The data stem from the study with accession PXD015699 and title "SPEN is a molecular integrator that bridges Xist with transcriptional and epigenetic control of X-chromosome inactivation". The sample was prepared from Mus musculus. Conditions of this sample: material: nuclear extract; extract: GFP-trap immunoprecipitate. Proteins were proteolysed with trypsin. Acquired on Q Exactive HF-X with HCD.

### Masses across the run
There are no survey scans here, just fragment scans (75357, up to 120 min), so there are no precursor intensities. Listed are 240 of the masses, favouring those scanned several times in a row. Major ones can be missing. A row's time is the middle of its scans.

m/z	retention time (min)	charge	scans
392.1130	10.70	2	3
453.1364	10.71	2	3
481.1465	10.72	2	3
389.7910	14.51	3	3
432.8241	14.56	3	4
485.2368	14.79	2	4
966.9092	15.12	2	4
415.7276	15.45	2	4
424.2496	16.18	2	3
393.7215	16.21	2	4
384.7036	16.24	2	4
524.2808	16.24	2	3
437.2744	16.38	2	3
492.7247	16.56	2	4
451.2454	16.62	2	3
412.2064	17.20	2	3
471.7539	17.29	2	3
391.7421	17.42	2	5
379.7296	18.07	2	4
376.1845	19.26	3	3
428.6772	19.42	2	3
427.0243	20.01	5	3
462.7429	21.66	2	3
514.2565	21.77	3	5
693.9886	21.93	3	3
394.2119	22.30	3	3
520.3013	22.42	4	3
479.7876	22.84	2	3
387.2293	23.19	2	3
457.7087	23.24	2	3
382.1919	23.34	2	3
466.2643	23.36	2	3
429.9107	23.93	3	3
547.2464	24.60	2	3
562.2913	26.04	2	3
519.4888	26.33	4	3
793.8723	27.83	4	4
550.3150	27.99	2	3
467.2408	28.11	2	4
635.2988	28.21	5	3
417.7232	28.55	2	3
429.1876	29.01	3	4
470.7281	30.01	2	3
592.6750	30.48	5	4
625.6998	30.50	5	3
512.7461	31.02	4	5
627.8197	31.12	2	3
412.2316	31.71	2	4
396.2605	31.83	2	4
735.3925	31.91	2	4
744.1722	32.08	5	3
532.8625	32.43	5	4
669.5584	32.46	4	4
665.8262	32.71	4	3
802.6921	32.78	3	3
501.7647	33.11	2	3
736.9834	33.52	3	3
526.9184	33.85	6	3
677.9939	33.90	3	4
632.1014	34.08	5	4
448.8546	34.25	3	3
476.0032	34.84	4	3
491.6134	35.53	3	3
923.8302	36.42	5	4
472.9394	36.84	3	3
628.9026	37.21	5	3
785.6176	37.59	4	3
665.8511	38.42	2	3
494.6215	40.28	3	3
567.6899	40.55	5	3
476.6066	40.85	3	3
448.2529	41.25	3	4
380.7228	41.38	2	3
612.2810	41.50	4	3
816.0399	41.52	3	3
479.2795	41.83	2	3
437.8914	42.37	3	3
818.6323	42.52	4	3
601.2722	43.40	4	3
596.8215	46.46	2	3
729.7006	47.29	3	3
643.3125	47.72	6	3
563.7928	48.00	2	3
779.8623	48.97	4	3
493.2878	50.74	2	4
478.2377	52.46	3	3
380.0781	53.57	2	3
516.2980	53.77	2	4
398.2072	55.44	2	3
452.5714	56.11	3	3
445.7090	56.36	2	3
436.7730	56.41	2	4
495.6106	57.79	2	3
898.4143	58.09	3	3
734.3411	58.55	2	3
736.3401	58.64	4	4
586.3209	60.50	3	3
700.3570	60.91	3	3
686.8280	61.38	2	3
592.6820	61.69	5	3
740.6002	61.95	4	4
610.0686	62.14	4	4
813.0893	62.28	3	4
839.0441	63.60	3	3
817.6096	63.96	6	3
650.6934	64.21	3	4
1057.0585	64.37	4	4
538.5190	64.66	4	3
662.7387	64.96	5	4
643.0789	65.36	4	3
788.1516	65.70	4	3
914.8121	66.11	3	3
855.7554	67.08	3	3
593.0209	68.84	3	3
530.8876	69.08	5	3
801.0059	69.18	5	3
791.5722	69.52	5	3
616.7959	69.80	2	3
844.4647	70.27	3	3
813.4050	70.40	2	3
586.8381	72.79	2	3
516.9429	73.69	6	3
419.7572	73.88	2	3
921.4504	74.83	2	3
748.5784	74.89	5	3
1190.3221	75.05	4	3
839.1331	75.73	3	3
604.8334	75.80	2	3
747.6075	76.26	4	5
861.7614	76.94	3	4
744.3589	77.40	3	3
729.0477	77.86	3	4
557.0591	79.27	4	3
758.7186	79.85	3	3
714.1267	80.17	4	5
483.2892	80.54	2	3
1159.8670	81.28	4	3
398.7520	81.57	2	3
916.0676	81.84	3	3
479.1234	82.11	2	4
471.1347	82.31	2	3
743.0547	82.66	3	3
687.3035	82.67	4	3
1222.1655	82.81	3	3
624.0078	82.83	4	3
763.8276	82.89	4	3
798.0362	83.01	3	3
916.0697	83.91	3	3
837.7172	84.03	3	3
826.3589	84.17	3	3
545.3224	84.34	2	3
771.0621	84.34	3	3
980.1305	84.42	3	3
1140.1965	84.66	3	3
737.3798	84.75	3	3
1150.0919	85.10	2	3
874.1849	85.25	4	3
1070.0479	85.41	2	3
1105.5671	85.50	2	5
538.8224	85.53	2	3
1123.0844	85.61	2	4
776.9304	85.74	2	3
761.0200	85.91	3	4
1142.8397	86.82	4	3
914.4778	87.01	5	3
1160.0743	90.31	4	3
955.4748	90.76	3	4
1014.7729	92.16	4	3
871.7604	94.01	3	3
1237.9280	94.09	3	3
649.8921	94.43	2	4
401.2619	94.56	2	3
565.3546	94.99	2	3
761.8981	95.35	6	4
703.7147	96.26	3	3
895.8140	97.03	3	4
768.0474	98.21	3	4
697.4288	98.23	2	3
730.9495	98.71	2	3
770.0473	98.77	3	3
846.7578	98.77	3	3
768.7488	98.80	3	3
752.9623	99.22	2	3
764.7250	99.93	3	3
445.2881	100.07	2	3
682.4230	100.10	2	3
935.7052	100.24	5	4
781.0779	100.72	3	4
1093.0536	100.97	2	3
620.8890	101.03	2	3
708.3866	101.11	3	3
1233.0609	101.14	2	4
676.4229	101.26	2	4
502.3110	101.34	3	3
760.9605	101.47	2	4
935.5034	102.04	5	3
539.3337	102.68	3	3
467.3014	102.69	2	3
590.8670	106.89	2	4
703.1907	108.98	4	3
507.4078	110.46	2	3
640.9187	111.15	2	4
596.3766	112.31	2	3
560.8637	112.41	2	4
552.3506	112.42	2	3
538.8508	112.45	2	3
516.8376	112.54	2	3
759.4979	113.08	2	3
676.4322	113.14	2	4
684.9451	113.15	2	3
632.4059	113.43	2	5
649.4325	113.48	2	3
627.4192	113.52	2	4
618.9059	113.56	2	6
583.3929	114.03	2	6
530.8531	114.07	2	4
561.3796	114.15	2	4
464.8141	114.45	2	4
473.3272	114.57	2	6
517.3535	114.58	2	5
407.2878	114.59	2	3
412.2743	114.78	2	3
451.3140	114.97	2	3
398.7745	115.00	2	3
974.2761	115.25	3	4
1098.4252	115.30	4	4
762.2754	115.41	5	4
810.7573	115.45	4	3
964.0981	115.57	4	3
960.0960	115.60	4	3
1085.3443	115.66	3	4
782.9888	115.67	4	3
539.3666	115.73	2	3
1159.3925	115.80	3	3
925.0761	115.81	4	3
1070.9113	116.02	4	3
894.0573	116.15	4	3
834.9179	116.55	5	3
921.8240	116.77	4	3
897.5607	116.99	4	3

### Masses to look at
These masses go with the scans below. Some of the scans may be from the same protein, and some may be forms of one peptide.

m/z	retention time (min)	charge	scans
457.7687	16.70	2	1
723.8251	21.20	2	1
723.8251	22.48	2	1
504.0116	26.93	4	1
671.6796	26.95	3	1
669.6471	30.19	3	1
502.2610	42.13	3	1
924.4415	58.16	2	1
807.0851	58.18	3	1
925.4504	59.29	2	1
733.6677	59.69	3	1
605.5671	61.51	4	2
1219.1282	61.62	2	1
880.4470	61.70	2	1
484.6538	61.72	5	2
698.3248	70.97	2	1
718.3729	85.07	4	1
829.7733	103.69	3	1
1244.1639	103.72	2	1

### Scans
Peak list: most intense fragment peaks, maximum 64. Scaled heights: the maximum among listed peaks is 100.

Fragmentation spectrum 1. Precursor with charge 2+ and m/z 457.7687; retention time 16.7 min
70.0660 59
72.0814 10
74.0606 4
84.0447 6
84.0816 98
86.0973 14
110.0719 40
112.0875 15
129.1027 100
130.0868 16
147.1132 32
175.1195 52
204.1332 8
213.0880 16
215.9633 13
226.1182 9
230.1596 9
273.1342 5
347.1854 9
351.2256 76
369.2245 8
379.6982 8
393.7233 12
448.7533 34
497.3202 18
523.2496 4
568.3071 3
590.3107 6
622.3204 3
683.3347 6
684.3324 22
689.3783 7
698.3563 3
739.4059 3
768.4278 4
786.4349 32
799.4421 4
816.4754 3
Fragment assignments:
70.0660 → immonium P
72.0814 → immonium V
74.0606 → immonium T
84.0447 → immonium E-H2O
84.0816 → immonium K-NH3
129.1027 → y1-H2O
130.0868 → y1-NH3
147.1132 → y1
393.7233 → y7^2
568.3071 → b5
590.3107 → y5
689.3783 → y6
768.4278 → b7
786.4349 → y7
Match: KPVNETVK - 99%

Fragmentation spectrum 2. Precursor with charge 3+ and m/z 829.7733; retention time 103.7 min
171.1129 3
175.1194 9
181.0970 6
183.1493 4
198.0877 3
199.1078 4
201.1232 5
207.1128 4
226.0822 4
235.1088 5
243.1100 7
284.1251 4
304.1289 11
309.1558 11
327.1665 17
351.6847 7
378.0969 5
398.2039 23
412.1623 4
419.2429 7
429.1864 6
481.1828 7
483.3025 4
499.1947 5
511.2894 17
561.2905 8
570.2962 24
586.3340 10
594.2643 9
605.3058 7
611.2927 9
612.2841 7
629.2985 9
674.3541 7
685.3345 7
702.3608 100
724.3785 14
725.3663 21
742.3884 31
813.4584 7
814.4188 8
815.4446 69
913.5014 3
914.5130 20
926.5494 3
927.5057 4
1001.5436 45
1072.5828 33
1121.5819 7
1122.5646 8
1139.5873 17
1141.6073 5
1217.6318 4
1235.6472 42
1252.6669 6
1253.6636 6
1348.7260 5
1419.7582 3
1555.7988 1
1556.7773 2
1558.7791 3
Fragment assignments:
171.1129 → internal PT-CO
175.1194 → y1
181.0970 → internal PT-H2O
199.1078 → internal PT
201.1232 → internal SL
207.1128 → internal YA-CO
226.0822 → b2-NH3
235.1088 → internal YA
243.1100 → b2
284.1251 → internal PGE
309.1558 → internal PTQ-H2O
327.1665 → internal PTQ
351.6847 → y6^2
398.2039 → internal PTQA
412.1623 → b3-NH3
419.2429 → y3
429.1864 → b3
499.1947 → b4-NH3
511.2894 → internal PTQAI
605.3058 → y5
611.2927 → b5-H2O
612.2841 → b5-NH3
629.2985 → b5
674.3541 → internal PTQAIY
685.3345 → y6-NH3
702.3608 → y6
724.3785 → b6-H2O
725.3663 → b6-NH3
742.3884 → b6
815.4446 → y7
914.5130 → y8
1001.5436 → y9
1072.5828 → y10
1121.5819 → b10-H2O
1122.5646 → b10-NH3
1139.5873 → b10
1217.6318 → y11-H2O
1235.6472 → y11
1252.6669 → b11
1253.6636 → b11 iso1
1348.7260 → y12
1419.7582 → y13
1555.7988 → b14-H2O
1556.7773 → b14-NH3
Match: QNWSLLPTQAIYASVLPGELMR - 99%

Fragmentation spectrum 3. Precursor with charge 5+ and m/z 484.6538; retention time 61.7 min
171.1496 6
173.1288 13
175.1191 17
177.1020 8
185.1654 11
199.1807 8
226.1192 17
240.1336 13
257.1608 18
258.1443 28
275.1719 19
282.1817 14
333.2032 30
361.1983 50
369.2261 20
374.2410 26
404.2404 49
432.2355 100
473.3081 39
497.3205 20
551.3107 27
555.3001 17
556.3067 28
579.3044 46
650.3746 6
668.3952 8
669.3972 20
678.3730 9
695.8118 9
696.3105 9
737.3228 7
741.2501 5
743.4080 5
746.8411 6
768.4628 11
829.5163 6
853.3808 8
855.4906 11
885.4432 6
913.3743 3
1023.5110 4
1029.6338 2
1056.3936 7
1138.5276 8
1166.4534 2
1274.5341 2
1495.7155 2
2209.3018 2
Fragment assignments:
257.1608 → y2-H2O
258.1443 → y2-NH3
275.1719 → y2
333.2032 → a3
361.1983 → b3
374.2410 → y3
404.2404 → a4
432.2355 → b4
473.3081 → y4
551.3107 → a5
579.3044 → b5
650.3746 → a6
678.3730 → b6
695.8118 → b12^2
696.3105 → b12^2 iso1
829.5163 → y7
853.3808 → b15^2
1023.5110 → b9
1029.6338 → y9
1138.5276 → b10
Match: RGFAFVT[Dehydrated]FDDHDTVDKIVVQK - 70% / RGFAFVTFD[Dehydrated]DHDTVDKIVVQK - 10% / RGFAFVTFDD[Dehydrated]HDTVDKIVVQK - 5%
Positional isomers that this scan does not fully resolve.

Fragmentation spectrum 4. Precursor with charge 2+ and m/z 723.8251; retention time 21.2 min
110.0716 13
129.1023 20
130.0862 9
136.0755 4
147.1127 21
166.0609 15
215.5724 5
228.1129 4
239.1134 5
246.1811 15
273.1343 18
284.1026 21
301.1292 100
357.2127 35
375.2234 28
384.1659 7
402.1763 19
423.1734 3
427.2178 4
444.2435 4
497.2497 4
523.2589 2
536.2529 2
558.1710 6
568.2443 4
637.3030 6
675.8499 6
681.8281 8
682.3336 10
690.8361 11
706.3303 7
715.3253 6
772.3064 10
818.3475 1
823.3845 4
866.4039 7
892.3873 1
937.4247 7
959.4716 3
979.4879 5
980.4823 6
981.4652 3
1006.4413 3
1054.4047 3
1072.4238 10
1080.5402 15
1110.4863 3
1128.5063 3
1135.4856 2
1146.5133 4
Fragment assignments:
110.0716 → immonium H
129.1023 → y1-H2O
130.0862 → y1-NH3
136.0755 → immonium Y
147.1127 → y1
239.1134 → internal HT
246.1811 → y2
273.1343 → a2
301.1292 → b2
357.2127 → y3-H2O
375.2234 → y3
384.1659 → b3-H2O
402.1763 → b3
423.1734 → internal NGHN
497.2497 → b4-H2O
818.3475 → y7
823.3845 → b7
937.4247 → b8
1072.4238 → b9
1128.5063 → y10-H2O
1146.5133 → y10
Match: YHTINGHNC[Dioxidation]EVK - 90%

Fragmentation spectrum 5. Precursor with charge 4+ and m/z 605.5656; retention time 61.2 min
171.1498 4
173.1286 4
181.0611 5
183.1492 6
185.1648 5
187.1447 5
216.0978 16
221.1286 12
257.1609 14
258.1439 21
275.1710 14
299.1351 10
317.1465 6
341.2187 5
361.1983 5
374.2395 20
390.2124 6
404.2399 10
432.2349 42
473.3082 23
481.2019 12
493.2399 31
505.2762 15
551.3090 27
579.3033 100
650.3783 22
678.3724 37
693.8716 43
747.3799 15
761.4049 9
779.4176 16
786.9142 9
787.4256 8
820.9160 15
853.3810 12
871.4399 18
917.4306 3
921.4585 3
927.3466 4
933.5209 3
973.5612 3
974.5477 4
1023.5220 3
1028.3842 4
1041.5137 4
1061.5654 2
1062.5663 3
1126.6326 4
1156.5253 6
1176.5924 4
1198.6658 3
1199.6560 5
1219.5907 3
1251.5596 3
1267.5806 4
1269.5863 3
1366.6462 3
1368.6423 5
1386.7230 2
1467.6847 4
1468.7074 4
Fragment assignments:
257.1609 → y2-H2O
258.1439 → y2-NH3
275.1710 → y2
361.1983 → b3
374.2395 → y3
390.2124 → b7^2
404.2399 → a4
432.2349 → b4
473.3082 → y4
551.3090 → a5
579.3033 → b5
650.3783 → a6
678.3724 → b6
747.3799 → y13^2
761.4049 → b7-H2O
779.4176 → b7
820.9160 → y14^2
853.3810 → b15^2
871.4399 → y15^2
917.4306 → b16^2
1041.5137 → b9
Match: RGFAFVTFDDHD[Dehydrated]TVDKIVVQK - 30% / RGFAFVTFDDHDTVD[Dehydrated]KIVVQK - 30% / RGFAFVTFDDHDT[Dehydrated]VDKIVVQK - 25%
Positional isomers that this scan does not fully resolve.

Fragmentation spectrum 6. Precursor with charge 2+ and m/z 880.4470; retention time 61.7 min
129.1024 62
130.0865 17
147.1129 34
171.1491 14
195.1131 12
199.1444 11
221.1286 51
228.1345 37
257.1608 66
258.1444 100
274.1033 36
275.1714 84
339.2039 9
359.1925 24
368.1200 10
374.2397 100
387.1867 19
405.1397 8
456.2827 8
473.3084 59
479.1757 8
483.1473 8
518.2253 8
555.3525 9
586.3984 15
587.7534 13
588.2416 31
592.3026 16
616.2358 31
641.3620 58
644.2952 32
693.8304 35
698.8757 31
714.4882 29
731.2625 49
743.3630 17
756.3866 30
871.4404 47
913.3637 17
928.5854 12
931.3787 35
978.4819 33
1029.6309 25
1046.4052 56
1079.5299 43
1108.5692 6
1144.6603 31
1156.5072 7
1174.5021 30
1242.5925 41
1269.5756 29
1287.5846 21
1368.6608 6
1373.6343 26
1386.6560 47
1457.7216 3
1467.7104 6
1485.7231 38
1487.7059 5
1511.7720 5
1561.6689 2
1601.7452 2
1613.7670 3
Fragment assignments:
129.1024 → y1-H2O
130.0865 → y1-NH3
147.1129 → y1
171.1491 → internal VV-CO
199.1444 → internal VV
221.1286 → a2
228.1345 → internal VQ
257.1608 → y2-H2O
258.1444 → y2-NH3
275.1714 → y2
368.1200 → internal DDH
374.2397 → y3
456.2827 → y4-NH3
473.3084 → y4
479.1757 → b4
483.1473 → internal DDHD
586.3984 → y5
587.7534 → b10^2
588.2416 → a5
616.2358 → b5
641.3620 → y11^2
644.2952 → b11^2
693.8304 → b12^2
698.8757 → y12^2
714.4882 → y6
731.2625 → b6
743.3630 → b13^2
756.3866 → y13^2
871.4404 → prec-H2O^2
913.3637 → b8-H2O
928.5854 → y8
931.3787 → b8
1029.6309 → y9
1046.4052 → b9
1144.6603 → y10
1174.5021 → b10
1269.5756 → b11-H2O
1287.5846 → b11
1386.6560 → b12
1457.7216 → a13
1467.7104 → b13-H2O
1485.7231 → b13
1511.7720 → y13
1613.7670 → b14
Match: TFDDHDTVDKIVVQK - 99%

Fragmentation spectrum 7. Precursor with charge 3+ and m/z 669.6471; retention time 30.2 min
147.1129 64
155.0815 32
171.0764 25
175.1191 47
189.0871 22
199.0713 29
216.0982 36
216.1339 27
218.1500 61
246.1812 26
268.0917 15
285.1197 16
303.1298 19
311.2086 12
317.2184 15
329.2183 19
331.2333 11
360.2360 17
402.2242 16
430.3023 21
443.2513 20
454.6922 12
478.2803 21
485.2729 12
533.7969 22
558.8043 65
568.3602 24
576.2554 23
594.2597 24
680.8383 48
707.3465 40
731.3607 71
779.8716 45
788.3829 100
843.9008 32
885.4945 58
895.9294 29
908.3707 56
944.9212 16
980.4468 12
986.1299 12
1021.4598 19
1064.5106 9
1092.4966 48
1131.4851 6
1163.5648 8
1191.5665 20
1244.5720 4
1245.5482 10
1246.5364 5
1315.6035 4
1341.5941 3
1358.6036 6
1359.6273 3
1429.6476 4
Fragment assignments:
147.1129 → y1
189.0871 → a2
199.0713 → b2-H2O
216.0982 → internal SQ
218.1500 → y2
285.1197 → internal SSQ-H2O
303.1298 → internal SSQ
331.2333 → y3
558.8043 → y10^2
680.8383 → y12^2
731.3607 → y13^2
779.8716 → y14-NH3^2
788.3829 → y14^2
843.9008 → y15-NH3^2
895.9294 → y16^2
Match: ESSQNTEDSRLNDEAIAK - 90%

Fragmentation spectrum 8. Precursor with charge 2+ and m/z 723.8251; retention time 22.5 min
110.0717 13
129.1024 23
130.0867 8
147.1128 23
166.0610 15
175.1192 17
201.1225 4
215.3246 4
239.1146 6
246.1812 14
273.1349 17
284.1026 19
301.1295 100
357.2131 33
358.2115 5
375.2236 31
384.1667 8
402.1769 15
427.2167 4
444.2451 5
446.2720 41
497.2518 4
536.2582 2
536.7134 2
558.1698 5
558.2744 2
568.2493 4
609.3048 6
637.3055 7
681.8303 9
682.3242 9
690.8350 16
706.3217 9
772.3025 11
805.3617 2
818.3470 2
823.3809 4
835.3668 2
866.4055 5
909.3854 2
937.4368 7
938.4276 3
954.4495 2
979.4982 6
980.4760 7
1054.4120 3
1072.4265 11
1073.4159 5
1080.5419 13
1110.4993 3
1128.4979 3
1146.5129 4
Same precursor as scan 4. Shared peaks include scan 4's b3, b7, b9, y1, y2, y3, y7 and y10.
Fragment assignments:
110.0717 → immonium H
129.1024 → y1-H2O
130.0867 → y1-NH3
147.1128 → y1
239.1146 → internal HT
246.1812 → y2
273.1349 → a2
301.1295 → b2
357.2131 → y3-H2O
375.2236 → y3
384.1667 → b3-H2O
402.1769 → b3
497.2518 → b4-H2O
536.7134 → b9^2
818.3470 → y7
823.3809 → b7
1054.4120 → b9-H2O
1072.4265 → b9
1146.5129 → y10
Match: YHTINGHNC[Dioxidation]EVK - 90%

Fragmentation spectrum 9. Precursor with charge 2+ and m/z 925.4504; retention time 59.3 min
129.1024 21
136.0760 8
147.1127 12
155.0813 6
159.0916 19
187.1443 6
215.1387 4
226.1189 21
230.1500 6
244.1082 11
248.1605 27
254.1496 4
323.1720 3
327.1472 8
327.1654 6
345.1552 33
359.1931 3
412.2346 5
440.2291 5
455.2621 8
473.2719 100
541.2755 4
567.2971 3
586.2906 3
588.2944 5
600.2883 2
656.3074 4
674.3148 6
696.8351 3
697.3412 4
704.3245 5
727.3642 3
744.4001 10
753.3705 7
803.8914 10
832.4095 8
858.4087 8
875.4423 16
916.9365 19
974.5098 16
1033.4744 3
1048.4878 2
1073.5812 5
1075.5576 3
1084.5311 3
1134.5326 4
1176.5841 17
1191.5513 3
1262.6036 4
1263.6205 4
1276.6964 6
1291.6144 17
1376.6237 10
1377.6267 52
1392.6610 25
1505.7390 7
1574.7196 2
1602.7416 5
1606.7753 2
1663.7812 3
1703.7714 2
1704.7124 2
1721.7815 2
Fragment assignments:
129.1024 → y1-H2O
147.1127 → y1
159.0916 → immonium W
187.1443 → internal TL-CO
215.1387 → internal TL
226.1189 → internal PQ
230.1500 → y2-H2O
244.1082 → b2
248.1605 → y2
327.1472 → b3-H2O
327.1654 → internal PQT
345.1552 → b3
359.1931 → y3-NH3
440.2291 → b4-H2O
455.2621 → y4-H2O
473.2719 → y4
541.2755 → b5-H2O
588.2944 → y5
656.3074 → b6-H2O
674.3148 → b6
696.8351 → y12^2
697.3412 → y12^2 iso1
744.4001 → y6
753.3705 → y13^2
803.8914 → y14^2
832.4095 → y15^2
858.4087 → y7-NH3
875.4423 → y7
916.9365 → prec-NH3^2
974.5098 → y8
1073.5812 → y9
1176.5841 → y10
1262.6036 → b11
1291.6144 → y11
1377.6267 → b12
1392.6610 → y12
1505.7390 → y13
1602.7416 → b14
1703.7714 → b15
Match: WGTLTDCVVMRDPQTK - 99%

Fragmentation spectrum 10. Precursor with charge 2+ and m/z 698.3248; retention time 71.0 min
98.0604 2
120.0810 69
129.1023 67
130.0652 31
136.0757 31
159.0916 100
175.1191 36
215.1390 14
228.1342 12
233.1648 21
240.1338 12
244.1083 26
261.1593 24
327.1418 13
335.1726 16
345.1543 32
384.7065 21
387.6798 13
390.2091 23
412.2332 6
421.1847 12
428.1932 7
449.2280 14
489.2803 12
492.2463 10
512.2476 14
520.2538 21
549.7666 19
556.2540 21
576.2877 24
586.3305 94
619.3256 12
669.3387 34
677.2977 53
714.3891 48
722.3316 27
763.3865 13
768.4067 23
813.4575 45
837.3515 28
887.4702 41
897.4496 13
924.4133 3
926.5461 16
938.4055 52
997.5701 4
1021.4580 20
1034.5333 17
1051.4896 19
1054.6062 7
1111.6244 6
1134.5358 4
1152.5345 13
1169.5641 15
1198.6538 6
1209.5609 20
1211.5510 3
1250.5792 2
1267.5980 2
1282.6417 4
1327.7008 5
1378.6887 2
Compared with scan 9, this peptide measures about 454.25 Da lighter. Recurring here: scan 9's b2 and b3. Moved by the same mass: scan 9's y7 to 421.1847 (y3 here), y8 to 520.2538 (y4 here), y9 to 619.3256 (y5 here), y10 to 722.3316 (y6 here), y11 to 837.3515 (y7 here).
Fragment assignments:
159.0916 → immonium W
244.1083 → b2
327.1418 → b3-H2O
345.1543 → b3
421.1847 → y3
520.2538 → y4
619.3256 → y5
722.3316 → y6
837.3515 → y7
938.4055 → y8
1051.4896 → y9
1134.5358 → y10-H2O
1152.5345 → y10
1209.5609 → y11
Match: WGTLTDCVVMRD - 99%

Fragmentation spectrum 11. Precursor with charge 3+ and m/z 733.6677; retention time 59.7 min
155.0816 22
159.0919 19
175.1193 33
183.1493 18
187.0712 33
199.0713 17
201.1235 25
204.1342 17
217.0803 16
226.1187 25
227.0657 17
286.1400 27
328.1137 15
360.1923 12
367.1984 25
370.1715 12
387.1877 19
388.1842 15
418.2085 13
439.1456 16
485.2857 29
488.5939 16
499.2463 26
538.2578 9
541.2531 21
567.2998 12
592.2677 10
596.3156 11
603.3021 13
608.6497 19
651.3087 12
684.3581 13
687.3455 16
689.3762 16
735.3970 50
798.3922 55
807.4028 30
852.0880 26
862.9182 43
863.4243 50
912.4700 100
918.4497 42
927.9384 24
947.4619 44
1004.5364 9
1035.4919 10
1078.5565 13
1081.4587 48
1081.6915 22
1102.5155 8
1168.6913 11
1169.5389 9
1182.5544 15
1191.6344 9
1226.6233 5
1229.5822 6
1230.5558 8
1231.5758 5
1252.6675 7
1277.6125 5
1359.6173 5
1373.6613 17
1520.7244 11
Fragment assignments:
204.1342 → y2
217.0803 → a2
227.0657 → b2-H2O
328.1137 → b3-H2O
367.1984 → y3
603.3021 → y9^2
798.3922 → y12^2
862.9182 → y13^2
863.4243 → y13^2 iso1
Match: EDTEEYNLRDYFEKYGK - 90%

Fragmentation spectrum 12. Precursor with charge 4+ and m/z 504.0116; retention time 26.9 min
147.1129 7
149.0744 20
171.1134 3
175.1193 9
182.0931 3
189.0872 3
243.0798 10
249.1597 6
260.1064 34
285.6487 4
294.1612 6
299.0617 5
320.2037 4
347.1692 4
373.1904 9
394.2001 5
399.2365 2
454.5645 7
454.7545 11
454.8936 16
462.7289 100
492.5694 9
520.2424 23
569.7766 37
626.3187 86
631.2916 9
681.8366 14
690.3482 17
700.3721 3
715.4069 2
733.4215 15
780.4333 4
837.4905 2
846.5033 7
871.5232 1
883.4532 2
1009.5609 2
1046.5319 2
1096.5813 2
Fragment assignments:
147.1129 → y1
715.4069 → y7-H2O
733.4215 → y7
846.5033 → y8
1009.5609 → y9
1096.5813 → y10
Match: SKENGVSTNSYLGTSNVKK - 90%

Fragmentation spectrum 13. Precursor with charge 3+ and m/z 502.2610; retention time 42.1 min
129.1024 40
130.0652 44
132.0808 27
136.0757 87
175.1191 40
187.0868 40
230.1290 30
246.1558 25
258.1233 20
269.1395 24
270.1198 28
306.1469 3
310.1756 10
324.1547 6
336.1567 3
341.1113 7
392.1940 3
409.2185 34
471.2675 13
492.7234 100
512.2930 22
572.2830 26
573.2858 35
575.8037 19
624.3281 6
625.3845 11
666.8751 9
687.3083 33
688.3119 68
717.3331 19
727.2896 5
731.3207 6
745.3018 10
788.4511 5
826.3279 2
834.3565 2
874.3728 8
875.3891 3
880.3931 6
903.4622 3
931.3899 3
Fragment assignments:
136.0757 → immonium Y
175.1191 → y1
471.2675 → b4
512.2930 → y4
625.3845 → y5
717.3331 → b6
788.4511 → y6
880.3931 → b7
903.4622 → y7
Match: RTVNMDYLSHIR - 99%

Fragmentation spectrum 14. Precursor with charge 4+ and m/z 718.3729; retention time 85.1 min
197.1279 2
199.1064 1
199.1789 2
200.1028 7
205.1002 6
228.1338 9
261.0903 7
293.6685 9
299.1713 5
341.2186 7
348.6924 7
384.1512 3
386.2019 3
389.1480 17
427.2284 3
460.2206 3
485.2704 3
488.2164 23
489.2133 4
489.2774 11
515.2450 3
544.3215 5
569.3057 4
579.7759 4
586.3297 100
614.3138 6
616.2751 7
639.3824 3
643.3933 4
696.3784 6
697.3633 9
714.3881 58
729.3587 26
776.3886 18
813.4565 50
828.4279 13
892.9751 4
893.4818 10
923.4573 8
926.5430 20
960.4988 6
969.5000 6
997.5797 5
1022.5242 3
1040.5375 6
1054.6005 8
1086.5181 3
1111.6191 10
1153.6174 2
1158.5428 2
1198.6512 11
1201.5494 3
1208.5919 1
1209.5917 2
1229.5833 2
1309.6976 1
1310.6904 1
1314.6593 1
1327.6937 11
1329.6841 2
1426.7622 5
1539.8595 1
Fragment assignments:
489.2774 → y4
776.3886 → y7
892.9751 → b16^2
923.4573 → y8
1086.5181 → y9
1201.5494 → y10
1209.5917 → y21^2
1314.6593 → y23^2
Match: NKPLS[Phospho]PIKLTPTSVLDYFGTESVQR - 60% / NKPLSPIKLT[Phospho]PTSVLDYFGTESVQR - 10% / NKPLSPIKLTPTS[Phospho]VLDYFGTESVQR - 5%
Positional isomers that this scan does not fully resolve.

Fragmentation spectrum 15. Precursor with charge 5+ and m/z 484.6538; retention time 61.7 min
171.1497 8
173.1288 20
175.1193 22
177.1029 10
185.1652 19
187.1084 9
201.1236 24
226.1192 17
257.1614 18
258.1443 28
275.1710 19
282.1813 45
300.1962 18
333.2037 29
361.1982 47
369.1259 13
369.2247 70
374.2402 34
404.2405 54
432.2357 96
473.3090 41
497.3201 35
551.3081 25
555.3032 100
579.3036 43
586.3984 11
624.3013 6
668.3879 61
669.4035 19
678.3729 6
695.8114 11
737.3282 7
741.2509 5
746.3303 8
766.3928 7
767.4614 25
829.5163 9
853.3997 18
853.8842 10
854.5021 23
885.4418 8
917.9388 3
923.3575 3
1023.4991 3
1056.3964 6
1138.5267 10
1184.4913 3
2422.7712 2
Fragment assignments:
257.1614 → y2-H2O
258.1443 → y2-NH3
275.1710 → y2
333.2037 → a3
361.1982 → b3
374.2402 → y3
404.2405 → a4
432.2357 → b4
473.3090 → y4
551.3081 → a5
579.3036 → b5
586.3984 → y5
678.3729 → b6
695.8114 → b12^2
737.3282 → b13-H2O^2
746.3303 → b13^2
829.5163 → y7
1023.4991 → b9
1138.5267 → b10
Match: RGFAFVTFD[Dehydrated]DHDTVDKIVVQK - 40% / RGFAFVT[Dehydrated]FDDHDTVDKIVVQK - 35% / RGFAFVTFDD[Dehydrated]HDTVDKIVVQK - 10%
Positional isomers that this scan does not fully resolve.

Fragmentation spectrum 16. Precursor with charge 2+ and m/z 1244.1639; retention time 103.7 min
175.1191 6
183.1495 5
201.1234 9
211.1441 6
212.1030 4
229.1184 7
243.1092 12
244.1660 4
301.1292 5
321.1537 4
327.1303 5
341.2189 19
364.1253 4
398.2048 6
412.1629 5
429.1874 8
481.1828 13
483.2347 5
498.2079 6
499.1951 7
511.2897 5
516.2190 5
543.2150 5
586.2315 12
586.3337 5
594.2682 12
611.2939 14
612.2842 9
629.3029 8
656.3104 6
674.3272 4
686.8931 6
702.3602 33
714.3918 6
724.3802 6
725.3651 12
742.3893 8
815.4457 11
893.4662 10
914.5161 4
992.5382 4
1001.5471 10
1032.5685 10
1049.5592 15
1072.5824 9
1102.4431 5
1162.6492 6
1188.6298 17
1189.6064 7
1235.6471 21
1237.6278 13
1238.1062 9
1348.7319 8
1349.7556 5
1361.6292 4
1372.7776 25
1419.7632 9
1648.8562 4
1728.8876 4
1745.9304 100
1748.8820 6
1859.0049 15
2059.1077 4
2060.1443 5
The same neutral mass as scan 2, at another charge and at about the same time. Recurring here: that scan's y6, y7, y8, y9, y10, y11, y12 and y13.
Fragment assignments:
175.1191 → y1
183.1495 → internal LP-CO
201.1234 → internal SL
211.1441 → internal LP
243.1092 → b2
301.1292 → internal NW
398.2048 → internal PTQA
412.1629 → b3-NH3
429.1874 → b3
498.2079 → b4-H2O
499.1951 → b4-NH3
511.2897 → internal PTQAI
516.2190 → b4
611.2939 → b5-H2O
612.2842 → b5-NH3
629.3029 → b5
702.3602 → y6
714.3918 → a6
724.3802 → b6-H2O
725.3651 → b6-NH3
742.3893 → b6
815.4457 → y7
914.5161 → y8
1001.5471 → y9
1072.5824 → y10
1235.6471 → y11
1348.7319 → y12
1419.7632 → y13
1648.8562 → y15
1728.8876 → y16-NH3
1745.9304 → y16
1859.0049 → y17
2059.1077 → y19
Match: QNWSLLPTQAIYASVLPGELMR - 90%

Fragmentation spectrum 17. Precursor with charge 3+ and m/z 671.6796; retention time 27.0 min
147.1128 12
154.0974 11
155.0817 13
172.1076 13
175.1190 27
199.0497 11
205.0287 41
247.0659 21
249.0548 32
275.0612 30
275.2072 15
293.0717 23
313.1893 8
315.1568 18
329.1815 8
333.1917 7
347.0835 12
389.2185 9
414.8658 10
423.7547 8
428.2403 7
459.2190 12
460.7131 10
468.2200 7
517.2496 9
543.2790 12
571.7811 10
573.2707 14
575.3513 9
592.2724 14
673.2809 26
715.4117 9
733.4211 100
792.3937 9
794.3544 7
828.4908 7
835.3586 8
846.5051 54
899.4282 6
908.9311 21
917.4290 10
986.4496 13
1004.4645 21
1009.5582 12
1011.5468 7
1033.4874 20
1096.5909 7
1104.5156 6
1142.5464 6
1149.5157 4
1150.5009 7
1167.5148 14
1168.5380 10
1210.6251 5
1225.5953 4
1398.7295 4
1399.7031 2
Same neutral mass as scan 12, at another charge and at about the same time. The peaks in common include scan 12's y1, y7, y8, y9 and y10.
Fragment assignments:
147.1128 → y1
275.2072 → y2
423.7547 → y8^2
459.2190 → b4
575.3513 → y5
715.4117 → y7-H2O
733.4211 → y7
828.4908 → y8-H2O
846.5051 → y8
899.4282 → b9-H2O
917.4290 → b9
986.4496 → b10-H2O
1004.4645 → b10
1009.5582 → y9
1096.5909 → y10
1149.5157 → b11-H2O
1150.5009 → b11-NH3
1167.5148 → b11
1210.6251 → y11
1398.7295 → y13
Match: SKENGVSTNSYLGTSNVKK - 99%

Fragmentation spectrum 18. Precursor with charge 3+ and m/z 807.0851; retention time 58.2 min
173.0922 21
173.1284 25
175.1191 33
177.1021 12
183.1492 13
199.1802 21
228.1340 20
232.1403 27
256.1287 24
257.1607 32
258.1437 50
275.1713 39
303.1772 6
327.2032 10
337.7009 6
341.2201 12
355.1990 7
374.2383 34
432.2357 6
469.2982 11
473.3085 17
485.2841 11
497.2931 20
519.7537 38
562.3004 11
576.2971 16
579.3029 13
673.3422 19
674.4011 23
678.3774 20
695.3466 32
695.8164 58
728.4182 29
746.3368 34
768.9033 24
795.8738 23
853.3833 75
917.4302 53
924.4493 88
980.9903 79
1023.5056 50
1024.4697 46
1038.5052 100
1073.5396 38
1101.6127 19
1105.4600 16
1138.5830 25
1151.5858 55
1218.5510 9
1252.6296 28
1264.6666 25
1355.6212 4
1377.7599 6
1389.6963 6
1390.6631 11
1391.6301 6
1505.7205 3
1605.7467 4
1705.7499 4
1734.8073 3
Fragment assignments:
257.1607 → y2-H2O
258.1437 → y2-NH3
275.1713 → y2
327.2032 → internal VVQ
374.2383 → y3
432.2357 → b4
473.3085 → y4
579.3029 → b5
678.3774 → b6
695.8164 → b12^2
746.3368 → b13^2
795.8738 → b14^2
853.3833 → b15^2
917.4302 → b16^2
1023.5056 → b9
1705.7499 → b15
Match: RGFAFVTFD[Dehydrated]DHDTVDKIVVQK - 35% / RGFAFVT[Dehydrated]FDDHDTVDKIVVQK - 30% / RGFAFVTFDD[Dehydrated]HDTVDKIVVQK - 10% / RGFAFVTFDDHD[Dehydrated]TVDKIVVQK - 10%
Positional isomers that this scan does not fully resolve.

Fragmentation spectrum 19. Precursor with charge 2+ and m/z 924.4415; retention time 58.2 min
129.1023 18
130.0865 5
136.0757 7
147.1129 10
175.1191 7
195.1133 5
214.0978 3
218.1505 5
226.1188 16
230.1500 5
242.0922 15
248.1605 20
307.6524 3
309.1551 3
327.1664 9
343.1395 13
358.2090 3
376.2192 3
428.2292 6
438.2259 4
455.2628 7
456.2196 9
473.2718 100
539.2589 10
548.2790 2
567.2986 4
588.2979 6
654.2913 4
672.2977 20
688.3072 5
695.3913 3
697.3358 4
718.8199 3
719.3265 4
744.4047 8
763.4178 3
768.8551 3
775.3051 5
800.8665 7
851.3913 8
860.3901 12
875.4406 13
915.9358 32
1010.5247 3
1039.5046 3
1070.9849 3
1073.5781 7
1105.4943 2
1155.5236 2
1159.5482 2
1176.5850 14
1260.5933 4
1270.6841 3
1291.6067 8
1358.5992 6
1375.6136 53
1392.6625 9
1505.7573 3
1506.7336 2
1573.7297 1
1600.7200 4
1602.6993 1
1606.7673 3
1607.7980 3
Fragment assignments:
129.1023 → y1-H2O
130.0865 → y1-NH3
147.1129 → y1
226.1188 → internal PQ
230.1500 → y2-H2O
242.0922 → b2-H2O
248.1605 → y2
309.1551 → internal PQT-H2O
327.1664 → internal PQT
343.1395 → b3
358.2090 → y3-H2O
376.2192 → y3
428.2292 → a4
455.2628 → y4-H2O
456.2196 → b4
473.2718 → y4
539.2589 → b5-H2O
588.2979 → y5
654.2913 → b6-H2O
672.2977 → b6
688.3072 → b12^2
744.4047 → y6
775.3051 → b7
800.8665 → b14^2
851.3913 → b15^2
875.4406 → y7
915.9358 → prec-NH3^2
1073.5781 → y9
1159.5482 → y10-NH3
1176.5850 → y10
1260.5933 → b11
1291.6067 → y11
1358.5992 → b12-NH3
1375.6136 → b12
1392.6625 → y12
1505.7573 → y13
1600.7200 → b14
Match: W[Oxidation]GT[Dehydrated]LTDCVVMRDPQTK - 40%

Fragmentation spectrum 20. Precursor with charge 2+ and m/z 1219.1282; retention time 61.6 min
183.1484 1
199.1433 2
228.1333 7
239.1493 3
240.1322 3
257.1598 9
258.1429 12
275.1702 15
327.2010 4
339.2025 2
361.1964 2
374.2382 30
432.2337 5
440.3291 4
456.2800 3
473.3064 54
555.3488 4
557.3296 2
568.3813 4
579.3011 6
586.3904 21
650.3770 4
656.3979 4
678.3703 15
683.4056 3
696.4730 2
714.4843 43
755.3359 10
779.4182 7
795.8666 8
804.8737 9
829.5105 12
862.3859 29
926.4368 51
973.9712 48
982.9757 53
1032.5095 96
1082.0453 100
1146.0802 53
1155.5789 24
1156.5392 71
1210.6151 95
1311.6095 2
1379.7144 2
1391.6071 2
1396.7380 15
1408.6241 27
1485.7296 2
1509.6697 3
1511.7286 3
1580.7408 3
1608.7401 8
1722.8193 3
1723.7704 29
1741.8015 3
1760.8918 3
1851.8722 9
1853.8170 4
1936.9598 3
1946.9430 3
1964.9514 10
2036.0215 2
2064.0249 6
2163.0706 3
Compared with scan 6, the neutral mass is about 677.36 Da heavier. Shared peaks include scan 6's y2, y3, y4, y5 and y6. Moved by the same mass: scan 6's b4 to 1156.5392 (b10 here), b6 to 1408.6241 (b12 here), b8 to 1608.7401 (b14 here), b9 to 1723.7704 (b15 here), b10 to 1851.8722 (b16 here).
Fragment assignments:
199.1433 → internal VV
228.1333 → internal VQ
257.1598 → y2-H2O
258.1429 → y2-NH3
275.1702 → y2
327.2010 → internal VVQ
361.1964 → b3
374.2382 → y3
432.2337 → b4
456.2800 → y4-NH3
473.3064 → y4
579.3011 → b5
586.3904 → y5
650.3770 → a6
678.3703 → b6
714.4843 → y6
755.3359 → b13^2
779.4182 → b7
795.8666 → b14-H2O^2
804.8737 → b14^2
829.5105 → y7
862.3859 → b15^2
926.4368 → b16^2
973.9712 → b17-H2O^2
982.9757 → b17^2
1032.5095 → b18^2
1082.0453 → b19^2
1146.0802 → b20^2
1156.5392 → b10
1210.6151 → prec-NH3^2
1379.7144 → y12-NH3
1391.6071 → b12-NH3
1396.7380 → y12
1408.6241 → b12
1509.6697 → b13
1580.7408 → a14
1608.7401 → b14
1723.7704 → b15
1851.8722 → b16
1936.9598 → a17
1946.9430 → b17-H2O
1964.9514 → b17
2036.0215 → a18
2064.0249 → b18
2163.0706 → b19
Match: RGFAFVTFDDHDTVDKIVVQK - 99%

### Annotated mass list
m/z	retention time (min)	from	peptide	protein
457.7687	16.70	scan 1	KPVNETVK	Rfc1
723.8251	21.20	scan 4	YHTINGHNC[Dioxidation]EVK	Hnrnpa3
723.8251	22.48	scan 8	YHTINGHNC[Dioxidation]EVK	Hnrnpa3
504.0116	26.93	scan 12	SKENGVSTNSYLGTSNVKK	Rfc1
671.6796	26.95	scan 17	SKENGVSTNSYLGTSNVKK	Rfc1
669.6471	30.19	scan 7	ESSQNTEDSRLNDEAIAK	Rfc1
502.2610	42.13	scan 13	RTVNMDYLSHIR	Rfc1
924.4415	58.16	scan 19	W[Oxidation]GT[Dehydrated]LTDCVVMRDPQTK (only a guess)	Hnrnpa3, if the peptide is right
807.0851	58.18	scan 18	RGFAFVTFD[Dehydrated]DHDTVDKIVVQK (site uncertain)	Hnrnpa3
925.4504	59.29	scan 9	WGTLTDCVVMRDPQTK	Hnrnpa3
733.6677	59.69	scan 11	EDTEEYNLRDYFEKYGK	Hnrnpa3
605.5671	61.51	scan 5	RGFAFVTFDDHD[Dehydrated]TVDKIVVQK (site uncertain)	Hnrnpa3
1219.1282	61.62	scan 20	RGFAFVTFDDHDTVDKIVVQK	Hnrnpa3
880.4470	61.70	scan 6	TFDDHDTVDKIVVQK	Hnrnpa3
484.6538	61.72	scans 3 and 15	RGFAFVT[Dehydrated]FDDHDTVDKIVVQK (site uncertain)	Hnrnpa3
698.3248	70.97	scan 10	WGTLTDCVVMRD	Hnrnpa3 (or a close relative)
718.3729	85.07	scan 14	NKPLS[Phospho]PIKLTPTSVLDYFGTESVQR (uncertain)	Rfc1, if the peptide is right
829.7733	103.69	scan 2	QNWSLLPTQAIYASVLPGELMR	Rfc1
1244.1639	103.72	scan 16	QNWSLLPTQAIYASVLPGELMR	Rfc1

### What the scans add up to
- Scans 1, 2, 7, 12, 13, 16 and 17: 5 peptides of Replication factor C subunit 1 (Rfc1, P35601). These scans cover residues 15-22, 124-142, 187-204, 913-934 and 976-987 of its 1131 residues. Scan 14 may belong here too.
- Scans 3, 4, 5, 6, 8, 9, 10, 11, 15, 18 and 20: 6 peptides of Heterogeneous nuclear ribonucleoprotein A3 (Hnrnpa3, Q8BG05). These scans cover residues 58-73, 135-151 and 167-199 of its 379 residues. 1 of the peptides could also come from a close relative. Scan 19 may belong here too.